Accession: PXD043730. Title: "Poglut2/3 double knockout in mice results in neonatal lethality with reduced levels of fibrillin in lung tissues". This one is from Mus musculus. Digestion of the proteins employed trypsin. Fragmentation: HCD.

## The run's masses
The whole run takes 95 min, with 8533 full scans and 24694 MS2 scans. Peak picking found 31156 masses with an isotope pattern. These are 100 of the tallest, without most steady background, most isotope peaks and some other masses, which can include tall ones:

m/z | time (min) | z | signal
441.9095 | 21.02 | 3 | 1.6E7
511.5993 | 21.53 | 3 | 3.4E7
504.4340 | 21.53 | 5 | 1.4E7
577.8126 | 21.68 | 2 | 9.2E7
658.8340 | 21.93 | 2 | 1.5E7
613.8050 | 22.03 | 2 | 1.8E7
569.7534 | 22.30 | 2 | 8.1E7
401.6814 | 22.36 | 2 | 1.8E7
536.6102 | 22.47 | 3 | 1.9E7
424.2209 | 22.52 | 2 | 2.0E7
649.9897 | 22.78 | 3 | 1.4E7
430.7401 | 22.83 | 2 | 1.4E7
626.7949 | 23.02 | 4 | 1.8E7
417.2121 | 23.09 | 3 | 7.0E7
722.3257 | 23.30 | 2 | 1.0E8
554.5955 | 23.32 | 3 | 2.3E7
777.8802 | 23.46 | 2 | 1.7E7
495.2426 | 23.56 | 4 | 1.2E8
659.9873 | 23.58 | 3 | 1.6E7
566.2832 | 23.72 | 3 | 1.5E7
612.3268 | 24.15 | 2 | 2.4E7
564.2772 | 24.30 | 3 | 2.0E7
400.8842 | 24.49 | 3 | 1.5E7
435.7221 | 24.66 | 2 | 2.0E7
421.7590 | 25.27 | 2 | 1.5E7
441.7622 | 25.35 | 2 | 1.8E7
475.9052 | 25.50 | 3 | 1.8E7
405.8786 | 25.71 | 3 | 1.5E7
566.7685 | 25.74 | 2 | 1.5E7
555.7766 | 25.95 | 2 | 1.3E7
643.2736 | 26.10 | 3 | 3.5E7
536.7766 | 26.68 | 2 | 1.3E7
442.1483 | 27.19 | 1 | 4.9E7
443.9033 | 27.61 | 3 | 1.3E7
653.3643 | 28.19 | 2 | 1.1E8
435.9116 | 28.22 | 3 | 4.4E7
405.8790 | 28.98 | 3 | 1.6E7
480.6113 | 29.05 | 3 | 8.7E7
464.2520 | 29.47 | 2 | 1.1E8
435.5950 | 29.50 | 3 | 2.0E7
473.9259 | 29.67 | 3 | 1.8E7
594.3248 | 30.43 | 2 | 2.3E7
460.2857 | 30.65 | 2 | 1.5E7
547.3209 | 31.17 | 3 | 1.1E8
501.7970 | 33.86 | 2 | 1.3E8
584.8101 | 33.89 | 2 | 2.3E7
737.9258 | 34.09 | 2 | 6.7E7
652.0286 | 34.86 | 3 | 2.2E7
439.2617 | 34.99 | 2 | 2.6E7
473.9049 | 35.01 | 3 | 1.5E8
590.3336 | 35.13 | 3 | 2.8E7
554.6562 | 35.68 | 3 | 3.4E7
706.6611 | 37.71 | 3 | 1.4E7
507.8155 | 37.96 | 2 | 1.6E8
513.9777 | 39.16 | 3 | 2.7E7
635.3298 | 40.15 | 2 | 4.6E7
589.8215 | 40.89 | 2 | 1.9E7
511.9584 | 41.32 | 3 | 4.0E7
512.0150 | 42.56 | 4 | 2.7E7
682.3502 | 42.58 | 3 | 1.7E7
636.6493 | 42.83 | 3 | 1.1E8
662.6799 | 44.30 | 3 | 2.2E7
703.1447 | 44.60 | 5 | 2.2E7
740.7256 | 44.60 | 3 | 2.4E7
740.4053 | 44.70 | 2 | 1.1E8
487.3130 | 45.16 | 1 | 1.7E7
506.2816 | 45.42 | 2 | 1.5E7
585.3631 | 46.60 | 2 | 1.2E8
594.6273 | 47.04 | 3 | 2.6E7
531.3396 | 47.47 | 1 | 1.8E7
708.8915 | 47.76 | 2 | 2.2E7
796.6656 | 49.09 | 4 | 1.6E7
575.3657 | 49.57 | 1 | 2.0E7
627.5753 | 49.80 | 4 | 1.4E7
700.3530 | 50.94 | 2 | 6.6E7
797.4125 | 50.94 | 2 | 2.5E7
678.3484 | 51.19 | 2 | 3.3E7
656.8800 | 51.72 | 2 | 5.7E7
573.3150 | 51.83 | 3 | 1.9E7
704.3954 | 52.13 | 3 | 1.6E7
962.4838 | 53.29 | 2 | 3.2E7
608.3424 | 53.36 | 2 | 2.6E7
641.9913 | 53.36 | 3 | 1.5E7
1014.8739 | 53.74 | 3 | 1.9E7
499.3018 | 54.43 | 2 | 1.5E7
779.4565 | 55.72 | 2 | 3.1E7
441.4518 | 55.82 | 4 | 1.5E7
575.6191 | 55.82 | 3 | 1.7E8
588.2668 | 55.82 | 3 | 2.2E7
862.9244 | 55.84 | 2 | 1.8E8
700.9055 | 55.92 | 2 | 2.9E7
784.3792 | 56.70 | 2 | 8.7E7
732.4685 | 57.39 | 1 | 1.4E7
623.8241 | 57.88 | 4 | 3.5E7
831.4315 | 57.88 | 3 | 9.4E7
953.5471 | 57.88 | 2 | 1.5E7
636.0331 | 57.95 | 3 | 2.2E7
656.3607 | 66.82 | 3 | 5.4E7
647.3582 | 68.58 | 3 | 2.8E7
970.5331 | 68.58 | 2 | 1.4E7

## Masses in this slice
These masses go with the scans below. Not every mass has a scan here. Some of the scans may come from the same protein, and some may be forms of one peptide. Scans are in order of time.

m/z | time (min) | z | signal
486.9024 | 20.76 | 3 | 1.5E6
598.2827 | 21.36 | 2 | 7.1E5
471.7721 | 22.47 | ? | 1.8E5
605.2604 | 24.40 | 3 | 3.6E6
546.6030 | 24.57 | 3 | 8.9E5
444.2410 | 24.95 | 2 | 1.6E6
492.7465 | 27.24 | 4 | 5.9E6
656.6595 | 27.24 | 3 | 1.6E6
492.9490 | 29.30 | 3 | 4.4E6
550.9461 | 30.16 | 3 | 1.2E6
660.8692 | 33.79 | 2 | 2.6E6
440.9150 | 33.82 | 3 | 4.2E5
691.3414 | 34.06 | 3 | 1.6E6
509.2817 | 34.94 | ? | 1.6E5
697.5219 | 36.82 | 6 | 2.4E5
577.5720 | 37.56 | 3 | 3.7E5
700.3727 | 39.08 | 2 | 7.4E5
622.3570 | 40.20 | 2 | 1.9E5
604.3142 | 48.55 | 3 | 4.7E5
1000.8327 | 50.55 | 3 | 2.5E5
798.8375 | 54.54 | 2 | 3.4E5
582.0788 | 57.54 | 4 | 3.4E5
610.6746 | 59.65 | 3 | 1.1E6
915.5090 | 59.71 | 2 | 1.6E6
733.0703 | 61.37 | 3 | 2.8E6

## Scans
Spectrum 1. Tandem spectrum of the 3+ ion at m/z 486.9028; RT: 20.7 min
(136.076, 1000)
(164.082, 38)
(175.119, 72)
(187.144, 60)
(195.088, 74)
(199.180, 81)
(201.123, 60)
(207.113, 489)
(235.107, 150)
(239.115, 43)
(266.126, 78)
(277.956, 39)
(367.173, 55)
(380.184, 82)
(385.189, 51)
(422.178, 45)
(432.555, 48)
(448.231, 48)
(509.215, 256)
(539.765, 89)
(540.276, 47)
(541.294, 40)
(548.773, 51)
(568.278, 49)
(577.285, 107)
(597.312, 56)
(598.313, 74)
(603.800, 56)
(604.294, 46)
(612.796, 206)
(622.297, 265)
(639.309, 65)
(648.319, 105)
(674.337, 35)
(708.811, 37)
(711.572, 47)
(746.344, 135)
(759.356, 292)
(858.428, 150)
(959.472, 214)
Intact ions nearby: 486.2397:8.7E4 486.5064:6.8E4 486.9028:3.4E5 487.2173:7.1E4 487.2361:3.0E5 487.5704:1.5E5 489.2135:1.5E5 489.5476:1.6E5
Peak assignments: 175.119 (y1) | 422.178 (y3) | 509.215 (y4) | 622.297 (y5) | 759.356 (y6) | 380.184 (y6^2) | 858.428 (y7) | 959.472 (y8) | 548.773 (y9^2) | 577.285 (y10^2) | 385.189 (y10^3) | 612.796 (y11^2) | 648.319 (y12^2) | 235.107 (b2) | 604.294 (y5-H2O) | 539.765 (y9-H2O^2) | 568.278 (y10-H2O^2) | 603.800 (y11-H2O^2) | 639.309 (y12-H2O^2) | 207.113 (a2) | 195.088 (int. GH) | 201.123 (int. TV) | 239.115 (int. HT) | 266.126 (int. AGH) | 367.173 (int. AGHT) | 136.076 (imm(Y))
Call: YAAGHTVHLSSC[+57.0215]R
Confidence: 99%
Could also be: -
Source protein: Fibulin-2 (Fbln2, P37889)

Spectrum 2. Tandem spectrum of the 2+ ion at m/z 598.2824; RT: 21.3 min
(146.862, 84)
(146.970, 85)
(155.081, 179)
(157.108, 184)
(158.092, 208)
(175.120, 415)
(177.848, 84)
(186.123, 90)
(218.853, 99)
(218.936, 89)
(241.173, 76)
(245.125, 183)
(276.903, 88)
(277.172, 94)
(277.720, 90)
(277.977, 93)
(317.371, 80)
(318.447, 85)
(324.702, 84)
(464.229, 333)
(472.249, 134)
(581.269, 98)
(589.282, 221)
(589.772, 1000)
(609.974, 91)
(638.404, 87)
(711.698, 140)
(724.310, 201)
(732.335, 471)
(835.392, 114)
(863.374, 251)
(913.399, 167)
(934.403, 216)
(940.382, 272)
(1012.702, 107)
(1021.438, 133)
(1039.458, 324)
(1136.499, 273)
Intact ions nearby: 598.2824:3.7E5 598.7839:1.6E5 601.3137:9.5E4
Peak assignments: 175.120 (y1) | 464.229 (y4) | 724.310 (y6) | 940.382 (y8) | 1039.458 (y9) | 472.249 (b4) | 732.335 (b6) | 863.374 (b7) | 934.403 (b8) | 1021.438 (b9) | 157.108 (y1-H2O) | 158.092 (y1-NH3) | 245.125 (y2-NH3) | 589.282 (parent-H2O^2) | 589.772 (parent-NH3^2)
Call: RVSEMEMASR
Confidence: 99%
Could also be: -
Source protein: Fibulin-2 (Fbln2, P37889)

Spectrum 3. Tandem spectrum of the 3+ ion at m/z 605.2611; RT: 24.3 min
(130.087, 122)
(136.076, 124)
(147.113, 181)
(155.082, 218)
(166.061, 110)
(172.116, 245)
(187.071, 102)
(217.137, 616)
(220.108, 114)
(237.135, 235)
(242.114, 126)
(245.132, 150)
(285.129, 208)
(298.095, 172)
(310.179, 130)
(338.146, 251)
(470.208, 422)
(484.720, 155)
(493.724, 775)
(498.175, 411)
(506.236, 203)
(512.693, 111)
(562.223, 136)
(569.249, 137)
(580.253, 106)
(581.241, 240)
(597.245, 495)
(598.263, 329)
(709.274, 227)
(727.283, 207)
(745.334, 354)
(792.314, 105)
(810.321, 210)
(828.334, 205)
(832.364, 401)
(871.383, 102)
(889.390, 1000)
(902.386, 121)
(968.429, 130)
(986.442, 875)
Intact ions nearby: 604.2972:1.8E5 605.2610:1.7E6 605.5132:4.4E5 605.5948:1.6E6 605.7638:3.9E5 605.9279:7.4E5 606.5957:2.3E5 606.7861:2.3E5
Peak assignments: -
Call: none found

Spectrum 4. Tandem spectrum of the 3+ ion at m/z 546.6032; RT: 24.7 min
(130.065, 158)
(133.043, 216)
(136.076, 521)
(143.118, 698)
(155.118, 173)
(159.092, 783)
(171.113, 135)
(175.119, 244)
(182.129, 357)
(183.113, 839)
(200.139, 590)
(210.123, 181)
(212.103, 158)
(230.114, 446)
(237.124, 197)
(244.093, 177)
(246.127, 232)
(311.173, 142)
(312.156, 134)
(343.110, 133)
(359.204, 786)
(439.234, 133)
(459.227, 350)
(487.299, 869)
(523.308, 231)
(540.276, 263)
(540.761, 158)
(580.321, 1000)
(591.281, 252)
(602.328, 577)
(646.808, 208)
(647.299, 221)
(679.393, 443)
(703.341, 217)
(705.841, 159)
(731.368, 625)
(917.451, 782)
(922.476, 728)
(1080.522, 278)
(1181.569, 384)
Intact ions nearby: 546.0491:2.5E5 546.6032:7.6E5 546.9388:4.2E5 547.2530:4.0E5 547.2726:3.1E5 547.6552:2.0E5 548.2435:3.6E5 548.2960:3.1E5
Peak assignments: 175.119 (y1) | 359.204 (y3) | 487.299 (y4) | 602.328 (y5) | 731.368 (y6) | 917.451 (y7) | 459.227 (y7^2) | 1080.522 (y8) | 540.761 (y8^2) | 1181.569 (y9) | 591.281 (y9^2) | 705.841 (y11^2) | 646.808 (y10-NH3^2) | 210.123 (b2-H2O) | 311.173 (b3-H2O) | 312.156 (b3-NH3) | 439.234 (b4-H2O) | 540.276 (b5-H2O) | 703.341 (b6-H2O) | 200.139 (a2) | 212.103 (int. TQ-H2O) | 230.114 (int. TQ) | 136.076 (imm(Y)) | 159.092 (imm(W))
Call: QVTQTYWEDKPSR
Confidence: 99%
Could also be: -
Source protein: Thrombospondin-2 (Thbs2, Q03350)

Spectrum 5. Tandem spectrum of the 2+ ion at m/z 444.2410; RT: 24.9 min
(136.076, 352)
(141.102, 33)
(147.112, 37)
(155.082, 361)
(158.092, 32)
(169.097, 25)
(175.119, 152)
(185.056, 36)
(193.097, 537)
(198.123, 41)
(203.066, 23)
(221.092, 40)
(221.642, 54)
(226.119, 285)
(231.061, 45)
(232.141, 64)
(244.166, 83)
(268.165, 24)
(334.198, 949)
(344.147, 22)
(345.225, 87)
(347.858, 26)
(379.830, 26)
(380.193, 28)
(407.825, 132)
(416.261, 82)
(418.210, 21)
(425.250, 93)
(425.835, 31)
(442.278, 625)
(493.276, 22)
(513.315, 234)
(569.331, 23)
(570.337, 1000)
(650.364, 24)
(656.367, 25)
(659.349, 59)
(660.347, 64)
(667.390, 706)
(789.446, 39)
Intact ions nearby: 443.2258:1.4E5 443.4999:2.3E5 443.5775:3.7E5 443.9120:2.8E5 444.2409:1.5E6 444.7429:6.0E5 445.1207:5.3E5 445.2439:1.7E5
Peak assignments: 175.119 (y1) | 345.225 (y3) | 442.278 (y4) | 221.642 (y4^2) | 513.315 (y5) | 570.337 (y6) | 667.390 (y7) | 334.198 (y7^2) | 221.092 (b2) | 158.092 (y1-NH3) | 425.250 (y4-NH3) | 650.364 (y7-NH3) | 193.097 (a2) | 141.102 (int. AP-CO) | 155.082 (int. PG) | 169.097 (int. AP) | 226.119 (int. PGA) | 268.165 (int. PGL) | 380.193 (int. PGAPG) | 493.276 (int. PGAPGL) | 136.076 (imm(Y))
Call: GYPGAPGLR
Confidence: 99%
Could also be: -
Source protein: Collagen alpha-1(IV) chain (Col4a1, P02463)

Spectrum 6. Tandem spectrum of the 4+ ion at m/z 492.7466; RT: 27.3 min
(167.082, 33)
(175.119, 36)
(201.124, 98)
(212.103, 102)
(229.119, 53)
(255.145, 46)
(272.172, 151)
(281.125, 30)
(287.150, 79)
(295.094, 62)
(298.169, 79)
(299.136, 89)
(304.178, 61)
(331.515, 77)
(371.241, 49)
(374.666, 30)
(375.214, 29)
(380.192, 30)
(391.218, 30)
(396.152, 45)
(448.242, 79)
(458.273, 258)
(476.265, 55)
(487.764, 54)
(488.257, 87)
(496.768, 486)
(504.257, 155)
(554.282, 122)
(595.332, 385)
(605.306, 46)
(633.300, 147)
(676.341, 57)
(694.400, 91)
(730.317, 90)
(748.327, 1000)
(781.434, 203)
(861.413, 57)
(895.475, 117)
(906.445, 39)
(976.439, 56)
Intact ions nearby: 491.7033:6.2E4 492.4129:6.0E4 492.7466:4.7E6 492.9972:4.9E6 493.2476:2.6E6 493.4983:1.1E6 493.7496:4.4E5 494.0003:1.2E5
Peak assignments: 175.119 (y1) | 272.172 (y2) | 371.241 (y3) | 458.273 (y4) | 595.332 (y5) | 298.169 (y5^2) | 694.400 (y6) | 781.434 (y7) | 391.218 (y7^2) | 895.475 (y8) | 448.242 (y8^2) | 496.768 (y9^2) | 331.515 (y9^3) | 554.282 (y10^2) | 304.178 (b2) | 375.214 (b3) | 504.257 (b4) | 633.300 (b5) | 748.327 (b6) | 374.666 (b6^2) | 861.413 (b7) | 976.439 (b8) | 255.145 (y2-NH3) | 487.764 (y9-H2O^2) | 488.257 (y9-NH3^2) | 287.150 (b2-NH3) | 730.317 (b6-H2O) | 476.265 (a4) | 605.306 (a5) | 201.124 (int. DI-CO) | 212.103 (int. PN) | 229.119 (int. DI) | 281.125 (int. PNS-H2O) | 299.136 (int. PNS)
Call: FRAEEDIDPNSVHSVPR
Confidence: 99%
Could also be: -
Source protein: Fibulin-2 (Fbln2, P37889)

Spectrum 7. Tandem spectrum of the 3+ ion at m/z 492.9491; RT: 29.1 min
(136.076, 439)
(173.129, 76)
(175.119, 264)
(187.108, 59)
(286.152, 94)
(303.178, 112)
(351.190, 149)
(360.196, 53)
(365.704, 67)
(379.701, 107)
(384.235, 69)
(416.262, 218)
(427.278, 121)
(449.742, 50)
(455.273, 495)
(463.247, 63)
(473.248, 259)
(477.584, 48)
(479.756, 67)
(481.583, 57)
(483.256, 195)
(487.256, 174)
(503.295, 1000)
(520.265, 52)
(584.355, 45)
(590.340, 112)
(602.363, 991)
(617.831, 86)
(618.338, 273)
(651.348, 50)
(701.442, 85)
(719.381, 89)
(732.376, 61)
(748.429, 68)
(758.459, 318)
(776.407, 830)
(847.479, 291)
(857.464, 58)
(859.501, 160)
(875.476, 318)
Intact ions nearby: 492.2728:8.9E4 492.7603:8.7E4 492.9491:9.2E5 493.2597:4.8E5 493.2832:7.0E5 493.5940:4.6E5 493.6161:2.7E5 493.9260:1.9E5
Peak assignments: 175.119 (y1) | 303.178 (y2) | 416.262 (y3) | 503.295 (y4) | 602.363 (y5) | 758.459 (y7) | 859.501 (y8) | 384.235 (b3) | 455.273 (b4) | 618.338 (b5) | 719.381 (b6) | 360.196 (b6^2) | 776.407 (b7) | 875.476 (b8) | 286.152 (y2-NH3) | 584.355 (y5-H2O) | 351.190 (b6-H2O^2) | 379.701 (b7-H2O^2) | 857.464 (b8-H2O) | 427.278 (a4) | 590.340 (a5) | 847.479 (a8) | 187.108 (int. VS) | 136.076 (imm(Y))
Call: RLNAYTGVVSLQR
Confidence: 99%
Could also be: -
Source protein: Fibulin-2 (Fbln2, P37889)

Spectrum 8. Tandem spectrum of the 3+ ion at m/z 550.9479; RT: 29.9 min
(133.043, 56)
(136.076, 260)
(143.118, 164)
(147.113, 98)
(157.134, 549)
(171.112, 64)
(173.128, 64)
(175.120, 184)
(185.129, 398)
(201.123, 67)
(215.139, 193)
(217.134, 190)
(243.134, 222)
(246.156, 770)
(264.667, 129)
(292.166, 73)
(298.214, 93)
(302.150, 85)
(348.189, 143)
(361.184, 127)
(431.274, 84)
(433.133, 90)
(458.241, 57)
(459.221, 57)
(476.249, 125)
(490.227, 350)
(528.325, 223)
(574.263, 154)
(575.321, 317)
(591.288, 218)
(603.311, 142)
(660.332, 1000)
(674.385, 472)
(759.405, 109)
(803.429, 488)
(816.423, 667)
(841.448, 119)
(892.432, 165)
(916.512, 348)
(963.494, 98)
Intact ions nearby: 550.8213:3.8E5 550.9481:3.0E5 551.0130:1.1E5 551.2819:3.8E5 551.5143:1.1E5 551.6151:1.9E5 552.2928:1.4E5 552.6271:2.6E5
Peak assignments: 175.120 (y1) | 246.156 (y2) | 361.184 (y3) | 490.227 (y4) | 603.311 (y5) | 660.332 (y6) | 759.405 (y7) | 816.423 (y8) | 963.494 (y9) | 292.166 (b2) | 591.288 (b5) | 892.432 (b8) | 574.263 (b5-NH3) | 143.118 (int. GL-CO) | 171.112 (int. GL) | 215.139 (int. LE-CO) | 243.134 (int. LE) | 302.150 (int. PFG) | 458.241 (int. PFGVG) | 136.076 (imm(Y))
Call: YKGNQPFGVGLEDAR
Confidence: 99%
Could also be: -
Source protein: Thrombospondin-2 (Thbs2, Q03350)

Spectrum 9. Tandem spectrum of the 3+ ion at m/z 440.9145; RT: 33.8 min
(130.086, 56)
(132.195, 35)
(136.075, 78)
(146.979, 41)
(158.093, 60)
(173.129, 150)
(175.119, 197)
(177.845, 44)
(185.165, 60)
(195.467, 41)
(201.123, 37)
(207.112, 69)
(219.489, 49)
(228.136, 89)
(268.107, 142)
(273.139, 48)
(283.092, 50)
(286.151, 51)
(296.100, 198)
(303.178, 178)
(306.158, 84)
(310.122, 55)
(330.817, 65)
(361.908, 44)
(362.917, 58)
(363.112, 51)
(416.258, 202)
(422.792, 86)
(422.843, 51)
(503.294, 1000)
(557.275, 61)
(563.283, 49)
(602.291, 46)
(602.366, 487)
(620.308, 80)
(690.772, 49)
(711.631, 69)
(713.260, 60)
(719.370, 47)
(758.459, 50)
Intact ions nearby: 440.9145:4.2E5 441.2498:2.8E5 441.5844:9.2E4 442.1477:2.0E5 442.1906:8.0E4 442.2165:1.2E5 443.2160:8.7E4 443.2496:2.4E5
Compared with scan 7, the neutral mass is about 156.10 Da lighter. Recurring here: that scan's y1, y2, y3, y4, y5 and y7. Moved by the same mass: scan 7's b3 to 228.136 (b2 here), b6 to 563.283 (b5 here), b7 to 620.308 (b6 here), b8 to 719.370 (b7 here).
Peak assignments: 175.119 (y1) | 303.178 (y2) | 416.258 (y3) | 503.294 (y4) | 602.366 (y5) | 758.459 (y7) | 228.136 (b2) | 563.283 (b5) | 620.308 (b6) | 719.370 (b7) | 158.093 (y1-NH3) | 286.151 (y2-NH3) | 602.291 (b6-H2O) | 173.129 (int. SL-CO) | 201.123 (int. SL) | 136.075 (imm(Y))
Call: LNAYTGVVSLQR
Confidence: 99%
Could also be: -
Source protein: Fibulin-2 (Fbln2, P37889)

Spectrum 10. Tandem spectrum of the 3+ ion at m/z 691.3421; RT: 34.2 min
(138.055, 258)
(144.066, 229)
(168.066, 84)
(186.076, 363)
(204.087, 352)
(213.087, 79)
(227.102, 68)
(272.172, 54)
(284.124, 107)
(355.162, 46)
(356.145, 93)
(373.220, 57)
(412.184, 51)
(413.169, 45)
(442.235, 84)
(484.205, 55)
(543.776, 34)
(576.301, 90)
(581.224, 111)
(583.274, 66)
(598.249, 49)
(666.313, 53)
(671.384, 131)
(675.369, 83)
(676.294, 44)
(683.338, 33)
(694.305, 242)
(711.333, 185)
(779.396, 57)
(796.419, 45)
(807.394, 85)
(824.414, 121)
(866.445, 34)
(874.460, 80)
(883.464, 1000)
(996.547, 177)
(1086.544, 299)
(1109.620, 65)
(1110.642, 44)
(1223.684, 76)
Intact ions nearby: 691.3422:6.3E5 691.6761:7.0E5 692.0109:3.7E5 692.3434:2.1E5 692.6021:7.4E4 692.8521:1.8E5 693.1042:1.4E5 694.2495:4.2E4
Peak assignments: -
Call: unidentified

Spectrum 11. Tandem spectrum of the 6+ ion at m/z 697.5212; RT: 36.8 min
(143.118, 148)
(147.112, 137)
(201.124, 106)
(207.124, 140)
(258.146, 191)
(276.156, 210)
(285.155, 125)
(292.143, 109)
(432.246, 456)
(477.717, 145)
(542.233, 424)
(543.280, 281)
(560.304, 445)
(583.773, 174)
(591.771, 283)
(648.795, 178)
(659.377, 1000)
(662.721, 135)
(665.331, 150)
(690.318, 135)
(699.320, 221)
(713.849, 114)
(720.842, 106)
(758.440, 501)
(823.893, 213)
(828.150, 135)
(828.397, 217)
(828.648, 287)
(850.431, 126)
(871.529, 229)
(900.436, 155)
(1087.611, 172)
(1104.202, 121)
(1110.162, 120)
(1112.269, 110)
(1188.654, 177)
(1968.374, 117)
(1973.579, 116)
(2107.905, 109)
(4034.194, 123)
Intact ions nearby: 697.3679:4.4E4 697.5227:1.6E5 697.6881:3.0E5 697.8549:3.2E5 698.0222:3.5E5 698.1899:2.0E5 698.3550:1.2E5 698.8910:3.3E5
Peak assignments: 147.112 (y1) | 276.156 (y2) | 432.246 (y4) | 560.304 (y5) | 659.377 (y6) | 758.440 (y7) | 871.529 (y8) | 1087.611 (y10) | 1188.654 (y11) | 477.717 (b9^2) | 542.233 (b10^2) | 591.771 (b11^2) | 648.795 (b12^2) | 699.320 (b13^2) | 258.146 (y2-H2O) | 543.280 (y5-NH3) | 690.318 (b13-H2O^2) | 201.124 (int. IS) | 285.155 (int. VQG) | 665.331 (int. PHITTD)
Call: KGC[+57.0215]QHSQGAEVNTISEHTETLHLSPHITTDLVVQGVEK
Confidence: 90%
Could also be: -
Source protein: Thrombospondin-2 (Thbs2, Q03350)

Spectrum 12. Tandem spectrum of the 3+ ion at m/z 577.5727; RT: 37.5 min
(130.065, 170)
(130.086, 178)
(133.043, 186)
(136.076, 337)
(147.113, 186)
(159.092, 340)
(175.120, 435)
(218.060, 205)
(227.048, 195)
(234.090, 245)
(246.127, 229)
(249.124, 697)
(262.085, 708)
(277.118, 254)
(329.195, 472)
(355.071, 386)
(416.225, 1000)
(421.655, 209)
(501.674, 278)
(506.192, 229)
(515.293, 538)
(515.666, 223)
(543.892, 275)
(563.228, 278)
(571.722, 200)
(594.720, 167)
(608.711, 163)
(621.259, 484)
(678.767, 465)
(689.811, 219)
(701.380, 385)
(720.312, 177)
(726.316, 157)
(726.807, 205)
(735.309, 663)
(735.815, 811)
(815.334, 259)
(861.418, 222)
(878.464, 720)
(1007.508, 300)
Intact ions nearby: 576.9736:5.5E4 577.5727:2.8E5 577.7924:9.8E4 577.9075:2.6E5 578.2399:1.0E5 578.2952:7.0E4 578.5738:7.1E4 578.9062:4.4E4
Peak assignments: 175.120 (y1) | 329.195 (y3) | 416.225 (y4) | 515.293 (y5) | 701.380 (y6) | 861.418 (y7) | 571.722 (y9^2) | 621.259 (y10^2) | 678.767 (y11^2) | 735.309 (y12^2) | 815.334 (y13^2) | 543.892 (y13^3) | 262.085 (b2) | 506.192 (y8-NH3^2) | 726.316 (y12-H2O^2) | 726.807 (y12-NH3^2) | 234.090 (a2) | 133.043 (imm(C(cam))) | 159.092 (imm(W)) | 735.815 (y12^2 13C)
Call: TC[+57.0215]IDVNEC[+57.0215]WVSPGR with a calcium ion in place of two protons (+37.947 Da) (unlocalised)
Confidence: 90%
Could also be: -
Source protein: Fibulin-2 (Fbln2, P37889)

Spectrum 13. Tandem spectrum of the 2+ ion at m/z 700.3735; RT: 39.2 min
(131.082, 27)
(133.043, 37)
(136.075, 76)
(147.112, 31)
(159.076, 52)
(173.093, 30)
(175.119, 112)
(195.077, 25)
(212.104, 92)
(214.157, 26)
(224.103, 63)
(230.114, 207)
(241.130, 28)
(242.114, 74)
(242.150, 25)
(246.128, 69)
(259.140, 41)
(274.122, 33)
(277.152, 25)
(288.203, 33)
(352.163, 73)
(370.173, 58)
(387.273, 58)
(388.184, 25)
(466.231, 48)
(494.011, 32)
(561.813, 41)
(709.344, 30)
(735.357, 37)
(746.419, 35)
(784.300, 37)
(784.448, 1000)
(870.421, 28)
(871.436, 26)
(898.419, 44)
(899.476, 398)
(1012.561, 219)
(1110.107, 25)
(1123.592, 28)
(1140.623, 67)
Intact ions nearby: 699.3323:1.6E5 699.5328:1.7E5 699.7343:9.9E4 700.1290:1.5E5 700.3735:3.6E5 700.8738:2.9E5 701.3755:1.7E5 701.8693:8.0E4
Peak assignments: 175.119 (y1) | 288.203 (y2) | 387.273 (y3) | 784.448 (y6) | 899.476 (y7) | 1012.561 (y8) | 1140.623 (y9) | 159.076 (b2) | 388.184 (b4) | 1123.592 (y9-NH3) | 561.813 (y9-H2O^2) | 242.114 (b3-H2O) | 370.173 (b4-H2O) | 131.082 (a2) | 212.104 (int. PN) | 214.157 (int. QI-CO) | 230.114 (int. TQ) | 242.150 (int. QI)
Call: GTTQIDPNWVIR
Confidence: 99%
Could also be: -
Source protein: Thrombospondin-2 (Thbs2, Q03350)

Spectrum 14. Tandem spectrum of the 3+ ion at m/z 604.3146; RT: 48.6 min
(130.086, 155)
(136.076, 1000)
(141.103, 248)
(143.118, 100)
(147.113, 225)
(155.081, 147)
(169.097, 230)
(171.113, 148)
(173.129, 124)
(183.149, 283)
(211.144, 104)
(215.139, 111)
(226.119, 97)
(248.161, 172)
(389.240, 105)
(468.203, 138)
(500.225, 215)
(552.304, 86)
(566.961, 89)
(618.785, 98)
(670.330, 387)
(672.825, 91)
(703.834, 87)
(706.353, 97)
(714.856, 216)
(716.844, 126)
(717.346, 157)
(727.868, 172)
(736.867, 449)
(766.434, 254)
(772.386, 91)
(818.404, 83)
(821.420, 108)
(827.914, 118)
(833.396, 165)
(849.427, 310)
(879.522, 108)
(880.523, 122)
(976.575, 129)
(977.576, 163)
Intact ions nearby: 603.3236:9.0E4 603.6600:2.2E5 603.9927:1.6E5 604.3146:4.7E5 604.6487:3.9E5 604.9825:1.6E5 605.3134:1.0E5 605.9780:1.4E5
Peak assignments: 147.113 (y1) | 248.161 (y2) | 736.867 (y14^2) | 772.386 (y15^2) | 849.427 (y17^2) | 171.113 (b2) | 130.086 (y1-NH3) | 727.868 (y14-H2O^2) | 143.118 (a2) | 226.119 (int. GPA)
Call: IGPAPAFAGDTISLTITK plus a calcium ion in place of two protons (+37.947 Da), site not determined
Confidence: 40%
Could also be: -
Source protein: Fibulin-2 (Fbln2, P37889), if the peptide is right

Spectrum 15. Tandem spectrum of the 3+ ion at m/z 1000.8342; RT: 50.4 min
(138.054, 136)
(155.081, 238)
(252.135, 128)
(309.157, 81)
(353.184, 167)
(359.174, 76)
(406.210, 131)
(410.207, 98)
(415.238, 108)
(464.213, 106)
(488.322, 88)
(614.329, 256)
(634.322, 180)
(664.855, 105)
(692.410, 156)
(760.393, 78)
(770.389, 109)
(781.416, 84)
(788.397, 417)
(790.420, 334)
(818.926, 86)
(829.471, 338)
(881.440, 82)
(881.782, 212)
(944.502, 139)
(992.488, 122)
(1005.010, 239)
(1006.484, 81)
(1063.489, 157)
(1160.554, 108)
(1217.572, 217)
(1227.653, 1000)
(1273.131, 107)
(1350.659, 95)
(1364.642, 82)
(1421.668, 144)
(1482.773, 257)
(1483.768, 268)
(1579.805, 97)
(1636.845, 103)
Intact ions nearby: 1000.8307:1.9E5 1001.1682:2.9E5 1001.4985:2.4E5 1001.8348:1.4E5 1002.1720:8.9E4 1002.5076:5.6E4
Peak assignments: 488.322 (y4) | 692.410 (y6) | 829.471 (y7) | 415.238 (y7^2) | 944.502 (y8) | 1227.653 (y11) | 614.329 (y11^2) | 664.855 (y12^2) | 1482.773 (y14) | 1579.805 (y15) | 790.420 (y15^2) | 1636.845 (y16) | 818.926 (y16^2) | 1005.010 (y20^2) | 1273.131 (y26^2) | 359.174 (b4) | 992.488 (b11) | 1364.642 (b15) | 1421.668 (b16) | 781.416 (y15-H2O^2) | 155.081 (int. PG) | 252.135 (int. PGP) | 309.157 (int. GPPG) | 353.184 (int. PPGT) | 406.210 (int. PGPPG) | 464.213 (int. PPGPD) | 1483.768 (y14 13C)
Call: GFPGPPGPDGLPGSMGPPGTPSVDHGFLVTR
Confidence: 90%
Could also be: -
Source protein: Collagen alpha-1(IV) chain (Col4a1, P02463)

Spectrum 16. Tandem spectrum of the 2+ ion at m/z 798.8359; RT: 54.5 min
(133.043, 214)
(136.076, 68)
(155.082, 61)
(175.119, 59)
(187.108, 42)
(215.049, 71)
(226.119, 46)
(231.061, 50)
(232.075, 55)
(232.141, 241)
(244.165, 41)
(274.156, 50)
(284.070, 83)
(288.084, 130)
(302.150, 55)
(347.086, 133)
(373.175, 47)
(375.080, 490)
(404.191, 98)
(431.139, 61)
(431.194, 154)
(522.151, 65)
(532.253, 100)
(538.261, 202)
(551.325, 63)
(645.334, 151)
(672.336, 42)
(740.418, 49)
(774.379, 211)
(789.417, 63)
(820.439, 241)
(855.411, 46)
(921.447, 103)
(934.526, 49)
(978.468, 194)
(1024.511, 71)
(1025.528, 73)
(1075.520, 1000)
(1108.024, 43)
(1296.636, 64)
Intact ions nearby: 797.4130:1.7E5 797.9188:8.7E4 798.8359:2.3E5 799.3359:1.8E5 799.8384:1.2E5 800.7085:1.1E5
Peak assignments: 175.119 (y1) | 232.141 (y2) | 404.191 (y4) | 532.253 (y5) | 645.334 (y6) | 774.379 (y7) | 921.447 (y8) | 978.468 (y9) | 1075.520 (y10) | 538.261 (y10^2) | 215.049 (b2) | 375.080 (b3) | 522.151 (b4) | 347.086 (a3) | 155.082 (int. PG) | 232.075 (int. AC[+57.0215]) | 302.150 (int. FPG) | 431.194 (int. PGFE) | 672.336 (int. PGFELQ) | 133.043 (imm(C(cam)))
Call: C[+39.9949]AC[+57.0215]FPGFELQGDGR
Confidence: 75%
Could also be: -
Source protein: Fibulin-2 (Fbln2, P37889), if the peptide is right

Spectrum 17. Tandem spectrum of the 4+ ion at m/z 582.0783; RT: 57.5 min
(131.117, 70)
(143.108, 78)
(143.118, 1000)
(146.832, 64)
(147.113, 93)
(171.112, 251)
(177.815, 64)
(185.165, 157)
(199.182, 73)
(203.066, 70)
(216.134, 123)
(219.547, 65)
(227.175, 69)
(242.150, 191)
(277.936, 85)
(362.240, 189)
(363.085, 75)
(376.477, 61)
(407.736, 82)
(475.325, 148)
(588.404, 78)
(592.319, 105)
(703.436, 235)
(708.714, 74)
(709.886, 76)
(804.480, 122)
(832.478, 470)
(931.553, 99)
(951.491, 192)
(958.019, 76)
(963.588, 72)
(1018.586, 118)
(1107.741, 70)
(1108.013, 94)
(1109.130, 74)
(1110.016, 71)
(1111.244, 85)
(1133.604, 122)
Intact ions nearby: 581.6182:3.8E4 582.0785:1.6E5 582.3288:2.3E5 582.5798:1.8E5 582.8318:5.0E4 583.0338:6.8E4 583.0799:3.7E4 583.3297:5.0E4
Peak assignments: 147.113 (y1) | 362.240 (y3) | 475.325 (y4) | 588.404 (y5) | 703.436 (y6) | 832.478 (y7) | 931.553 (y8) | 1018.586 (y9) | 1133.604 (y10) | 171.112 (b2) | 407.736 (y7-H2O^2) | 143.118 (a2) | 199.182 (int. LL-CO) | 203.066 (int. DS) | 216.134 (int. SK) | 227.175 (int. LL) | 242.150 (int. LQ)
Call: GLLQNVHLVFADSVEDILSKK
Confidence: 99%
Could also be: -
Source protein: Thrombospondin-2 (Thbs2, Q03350)

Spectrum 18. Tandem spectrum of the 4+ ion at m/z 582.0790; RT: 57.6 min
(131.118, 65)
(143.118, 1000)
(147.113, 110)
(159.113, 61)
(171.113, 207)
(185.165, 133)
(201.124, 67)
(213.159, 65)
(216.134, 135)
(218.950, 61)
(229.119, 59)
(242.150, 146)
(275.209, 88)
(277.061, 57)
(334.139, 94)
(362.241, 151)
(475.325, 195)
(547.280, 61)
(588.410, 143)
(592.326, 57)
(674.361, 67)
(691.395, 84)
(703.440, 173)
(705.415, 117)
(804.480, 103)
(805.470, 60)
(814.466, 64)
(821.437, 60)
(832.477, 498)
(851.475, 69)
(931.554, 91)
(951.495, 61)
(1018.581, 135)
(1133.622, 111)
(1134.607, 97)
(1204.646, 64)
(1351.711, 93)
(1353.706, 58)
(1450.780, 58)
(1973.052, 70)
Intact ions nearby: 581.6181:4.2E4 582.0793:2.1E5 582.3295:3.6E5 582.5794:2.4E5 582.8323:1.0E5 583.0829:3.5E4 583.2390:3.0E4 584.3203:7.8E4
The same precursor as scan 17 and at about the same time. Shared peaks include scan 17's y3, y4, y5, y6, y7, y8, y9 and y10.
Peak assignments: 147.113 (y1) | 275.209 (y2) | 362.241 (y3) | 475.325 (y4) | 159.113 (y4^3) | 588.410 (y5) | 703.440 (y6) | 832.477 (y7) | 931.554 (y8) | 1018.581 (y9) | 1133.622 (y10) | 1204.646 (y11) | 1351.711 (y12) | 1450.780 (y13) | 171.113 (b2) | 814.466 (y7-H2O) | 143.118 (a2) | 185.165 (int. LV-CO) | 201.124 (int. LS) | 213.159 (int. LV) | 216.134 (int. SK) | 229.119 (int. VE) | 242.150 (int. LQ) | 334.139 (int. FAD)
Call: GLLQNVHLVFADSVEDILSKK
Confidence: 99%
Could also be: -
Source protein: Thrombospondin-2 (Thbs2, Q03350)

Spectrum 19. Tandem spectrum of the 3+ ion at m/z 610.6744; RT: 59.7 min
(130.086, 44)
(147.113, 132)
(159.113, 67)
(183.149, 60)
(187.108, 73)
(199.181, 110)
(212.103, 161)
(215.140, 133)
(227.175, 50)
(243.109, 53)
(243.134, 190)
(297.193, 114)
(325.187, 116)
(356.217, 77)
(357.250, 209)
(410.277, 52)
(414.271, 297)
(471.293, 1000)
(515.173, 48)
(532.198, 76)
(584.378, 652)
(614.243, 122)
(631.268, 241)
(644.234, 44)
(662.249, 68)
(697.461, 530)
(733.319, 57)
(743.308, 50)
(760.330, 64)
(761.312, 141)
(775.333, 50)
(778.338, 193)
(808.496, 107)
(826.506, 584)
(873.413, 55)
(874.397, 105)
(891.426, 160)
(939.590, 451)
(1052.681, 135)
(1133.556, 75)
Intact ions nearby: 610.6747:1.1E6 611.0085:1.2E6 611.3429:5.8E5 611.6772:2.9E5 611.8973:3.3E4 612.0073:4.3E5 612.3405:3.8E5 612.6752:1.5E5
Peak assignments: 147.113 (y1) | 357.250 (y3) | 414.271 (y4) | 471.293 (y5) | 584.378 (y6) | 697.461 (y7) | 826.506 (y8) | 939.590 (y9) | 1052.681 (y10) | 187.108 (b2) | 631.268 (b6) | 778.338 (b7) | 891.426 (b8) | 1133.556 (b10) | 130.086 (y1-NH3) | 808.496 (y8-H2O) | 614.243 (b6-NH3) | 760.330 (b7-H2O) | 761.312 (b7-NH3) | 873.413 (b8-H2O) | 874.397 (b8-NH3) | 159.113 (a2) | 199.181 (int. LL-CO) | 212.103 (int. GGP) | 215.140 (int. LE-CO) | 227.175 (int. LL) | 243.109 (int. NQ) | 243.134 (int. LE) | 325.187 (int. IGGP) | 356.217 (int. LLE)
Call: VSSDNQFLLELIGGPLK
Confidence: 99%
Could also be: -
Source protein: Thrombospondin-2 (Thbs2, Q03350)

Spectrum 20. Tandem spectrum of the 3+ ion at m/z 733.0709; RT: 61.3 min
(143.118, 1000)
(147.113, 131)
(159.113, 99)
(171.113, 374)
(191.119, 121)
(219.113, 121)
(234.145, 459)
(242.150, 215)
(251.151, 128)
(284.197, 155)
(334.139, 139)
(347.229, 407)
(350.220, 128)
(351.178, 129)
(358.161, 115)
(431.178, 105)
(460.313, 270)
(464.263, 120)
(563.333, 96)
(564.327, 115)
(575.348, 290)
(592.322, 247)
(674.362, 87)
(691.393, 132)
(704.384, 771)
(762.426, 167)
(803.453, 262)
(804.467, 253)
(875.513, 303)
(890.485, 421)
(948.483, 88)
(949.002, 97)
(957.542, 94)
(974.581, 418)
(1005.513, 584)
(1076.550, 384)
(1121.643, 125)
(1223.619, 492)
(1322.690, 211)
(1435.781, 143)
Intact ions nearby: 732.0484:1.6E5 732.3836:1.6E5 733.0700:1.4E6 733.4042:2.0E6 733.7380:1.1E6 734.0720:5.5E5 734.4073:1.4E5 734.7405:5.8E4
Compared with scan 17, the neutral mass is about 128.09 Da lighter. Recurring here: scan 17's b2 and y1. Shifted by that mass: that scan's y3 to 234.145 (y2 here), y4 to 347.229 (y3 here), y5 to 460.313 (y4 here), y7 to 704.384 (y6 here), y8 to 803.453 (y7 here).
Peak assignments: 147.113 (y1) | 234.145 (y2) | 347.229 (y3) | 460.313 (y4) | 704.384 (y6) | 803.453 (y7) | 890.485 (y8) | 1005.513 (y9) | 1076.550 (y10) | 1223.619 (y11) | 1322.690 (y12) | 1435.781 (y13) | 171.113 (b2) | 284.197 (b3) | 762.426 (b7) | 875.513 (b8) | 974.581 (b9) | 1121.643 (b10) | 143.118 (a2) | 191.119 (int. FA-CO) | 219.113 (int. FA) | 242.150 (int. LQ) | 251.151 (int. HL) | 334.139 (int. FAD) | 350.220 (int. VHL) | 351.178 (int. NVH) | 358.161 (int. EDI) | 431.178 (int. DSVE) | 464.263 (int. NVHL)
Call: GLLQNVHLVFADSVEDILSK
Confidence: 99%
Could also be: -
Source protein: Thrombospondin-2 (Thbs2, Q03350)

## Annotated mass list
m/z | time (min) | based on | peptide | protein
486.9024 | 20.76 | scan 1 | YAAGHTVHLSSC[+57.0215]R | Fbln2
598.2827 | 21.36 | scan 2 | RVSEMEMASR | Fbln2
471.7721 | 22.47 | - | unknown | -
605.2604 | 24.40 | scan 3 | unknown | -
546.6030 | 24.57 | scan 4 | QVTQTYWEDKPSR | Thbs2
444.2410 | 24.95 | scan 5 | GYPGAPGLR | Col4a1
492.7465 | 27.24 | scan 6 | FRAEEDIDPNSVHSVPR | Fbln2
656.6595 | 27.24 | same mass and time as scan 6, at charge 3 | FRAEEDIDPNSVHSVPR | Fbln2
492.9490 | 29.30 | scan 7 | RLNAYTGVVSLQR | Fbln2
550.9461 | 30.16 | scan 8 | YKGNQPFGVGLEDAR | Thbs2
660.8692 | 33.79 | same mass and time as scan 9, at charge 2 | LNAYTGVVSLQR | Fbln2
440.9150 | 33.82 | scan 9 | LNAYTGVVSLQR | Fbln2
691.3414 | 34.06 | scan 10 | unknown | -
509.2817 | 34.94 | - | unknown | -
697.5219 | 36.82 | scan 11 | KGC[+57.0215]QHSQGAEVNTISEHTETLHLSPHITTDLVVQGVEK | Thbs2
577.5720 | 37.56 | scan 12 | TC[+57.0215]IDVNEC[+57.0215]WVSPGR and a calcium ion in place of two protons (+37.947 Da), position not fixed by the fragments | Fbln2
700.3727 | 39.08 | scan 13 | GTTQIDPNWVIR | Thbs2
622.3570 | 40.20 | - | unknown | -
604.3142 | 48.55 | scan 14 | IGPAPAFAGDTISLTITK, carrying a calcium ion in place of two protons (+37.947 Da) at an undetermined site (only a guess) | Fbln2, if the peptide is right
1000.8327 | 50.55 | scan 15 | GFPGPPGPDGLPGSMGPPGTPSVDHGFLVTR | Col4a1
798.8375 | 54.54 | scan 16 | C[+39.9949]AC[+57.0215]FPGFELQGDGR (uncertain) | Fbln2, if the peptide is right
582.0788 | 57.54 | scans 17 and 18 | GLLQNVHLVFADSVEDILSKK | Thbs2
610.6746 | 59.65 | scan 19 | VSSDNQFLLELIGGPLK | Thbs2
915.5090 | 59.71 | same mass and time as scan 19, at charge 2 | VSSDNQFLLELIGGPLK | Thbs2
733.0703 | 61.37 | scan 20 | GLLQNVHLVFADSVEDILSK | Thbs2

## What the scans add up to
- Scans 1, 2, 6, 7, 9 and 12: 6 peptides of Fibulin-2 (Fbln2, P37889). These scans cover residues 145-157, 405-421, 566-575, 935-948 and 1171-1183 of its 1221 residues. Scans 14 and 16 may belong here too.
- Scans 4, 8, 11, 13, 17, 18, 19 and 20: 7 peptides of Thrombospondin-2 (Thbs2, Q03350). These scans cover residues 204-261, 297-313, 626-640, 971-982 and 1044-1056 of its 1172 residues.
- Scans 5 and 15: 2 peptides of Collagen alpha-1(IV) chain (Col4a1, P02463). These scans cover residues 347-355 and 1420-1450 of its 1669 residues.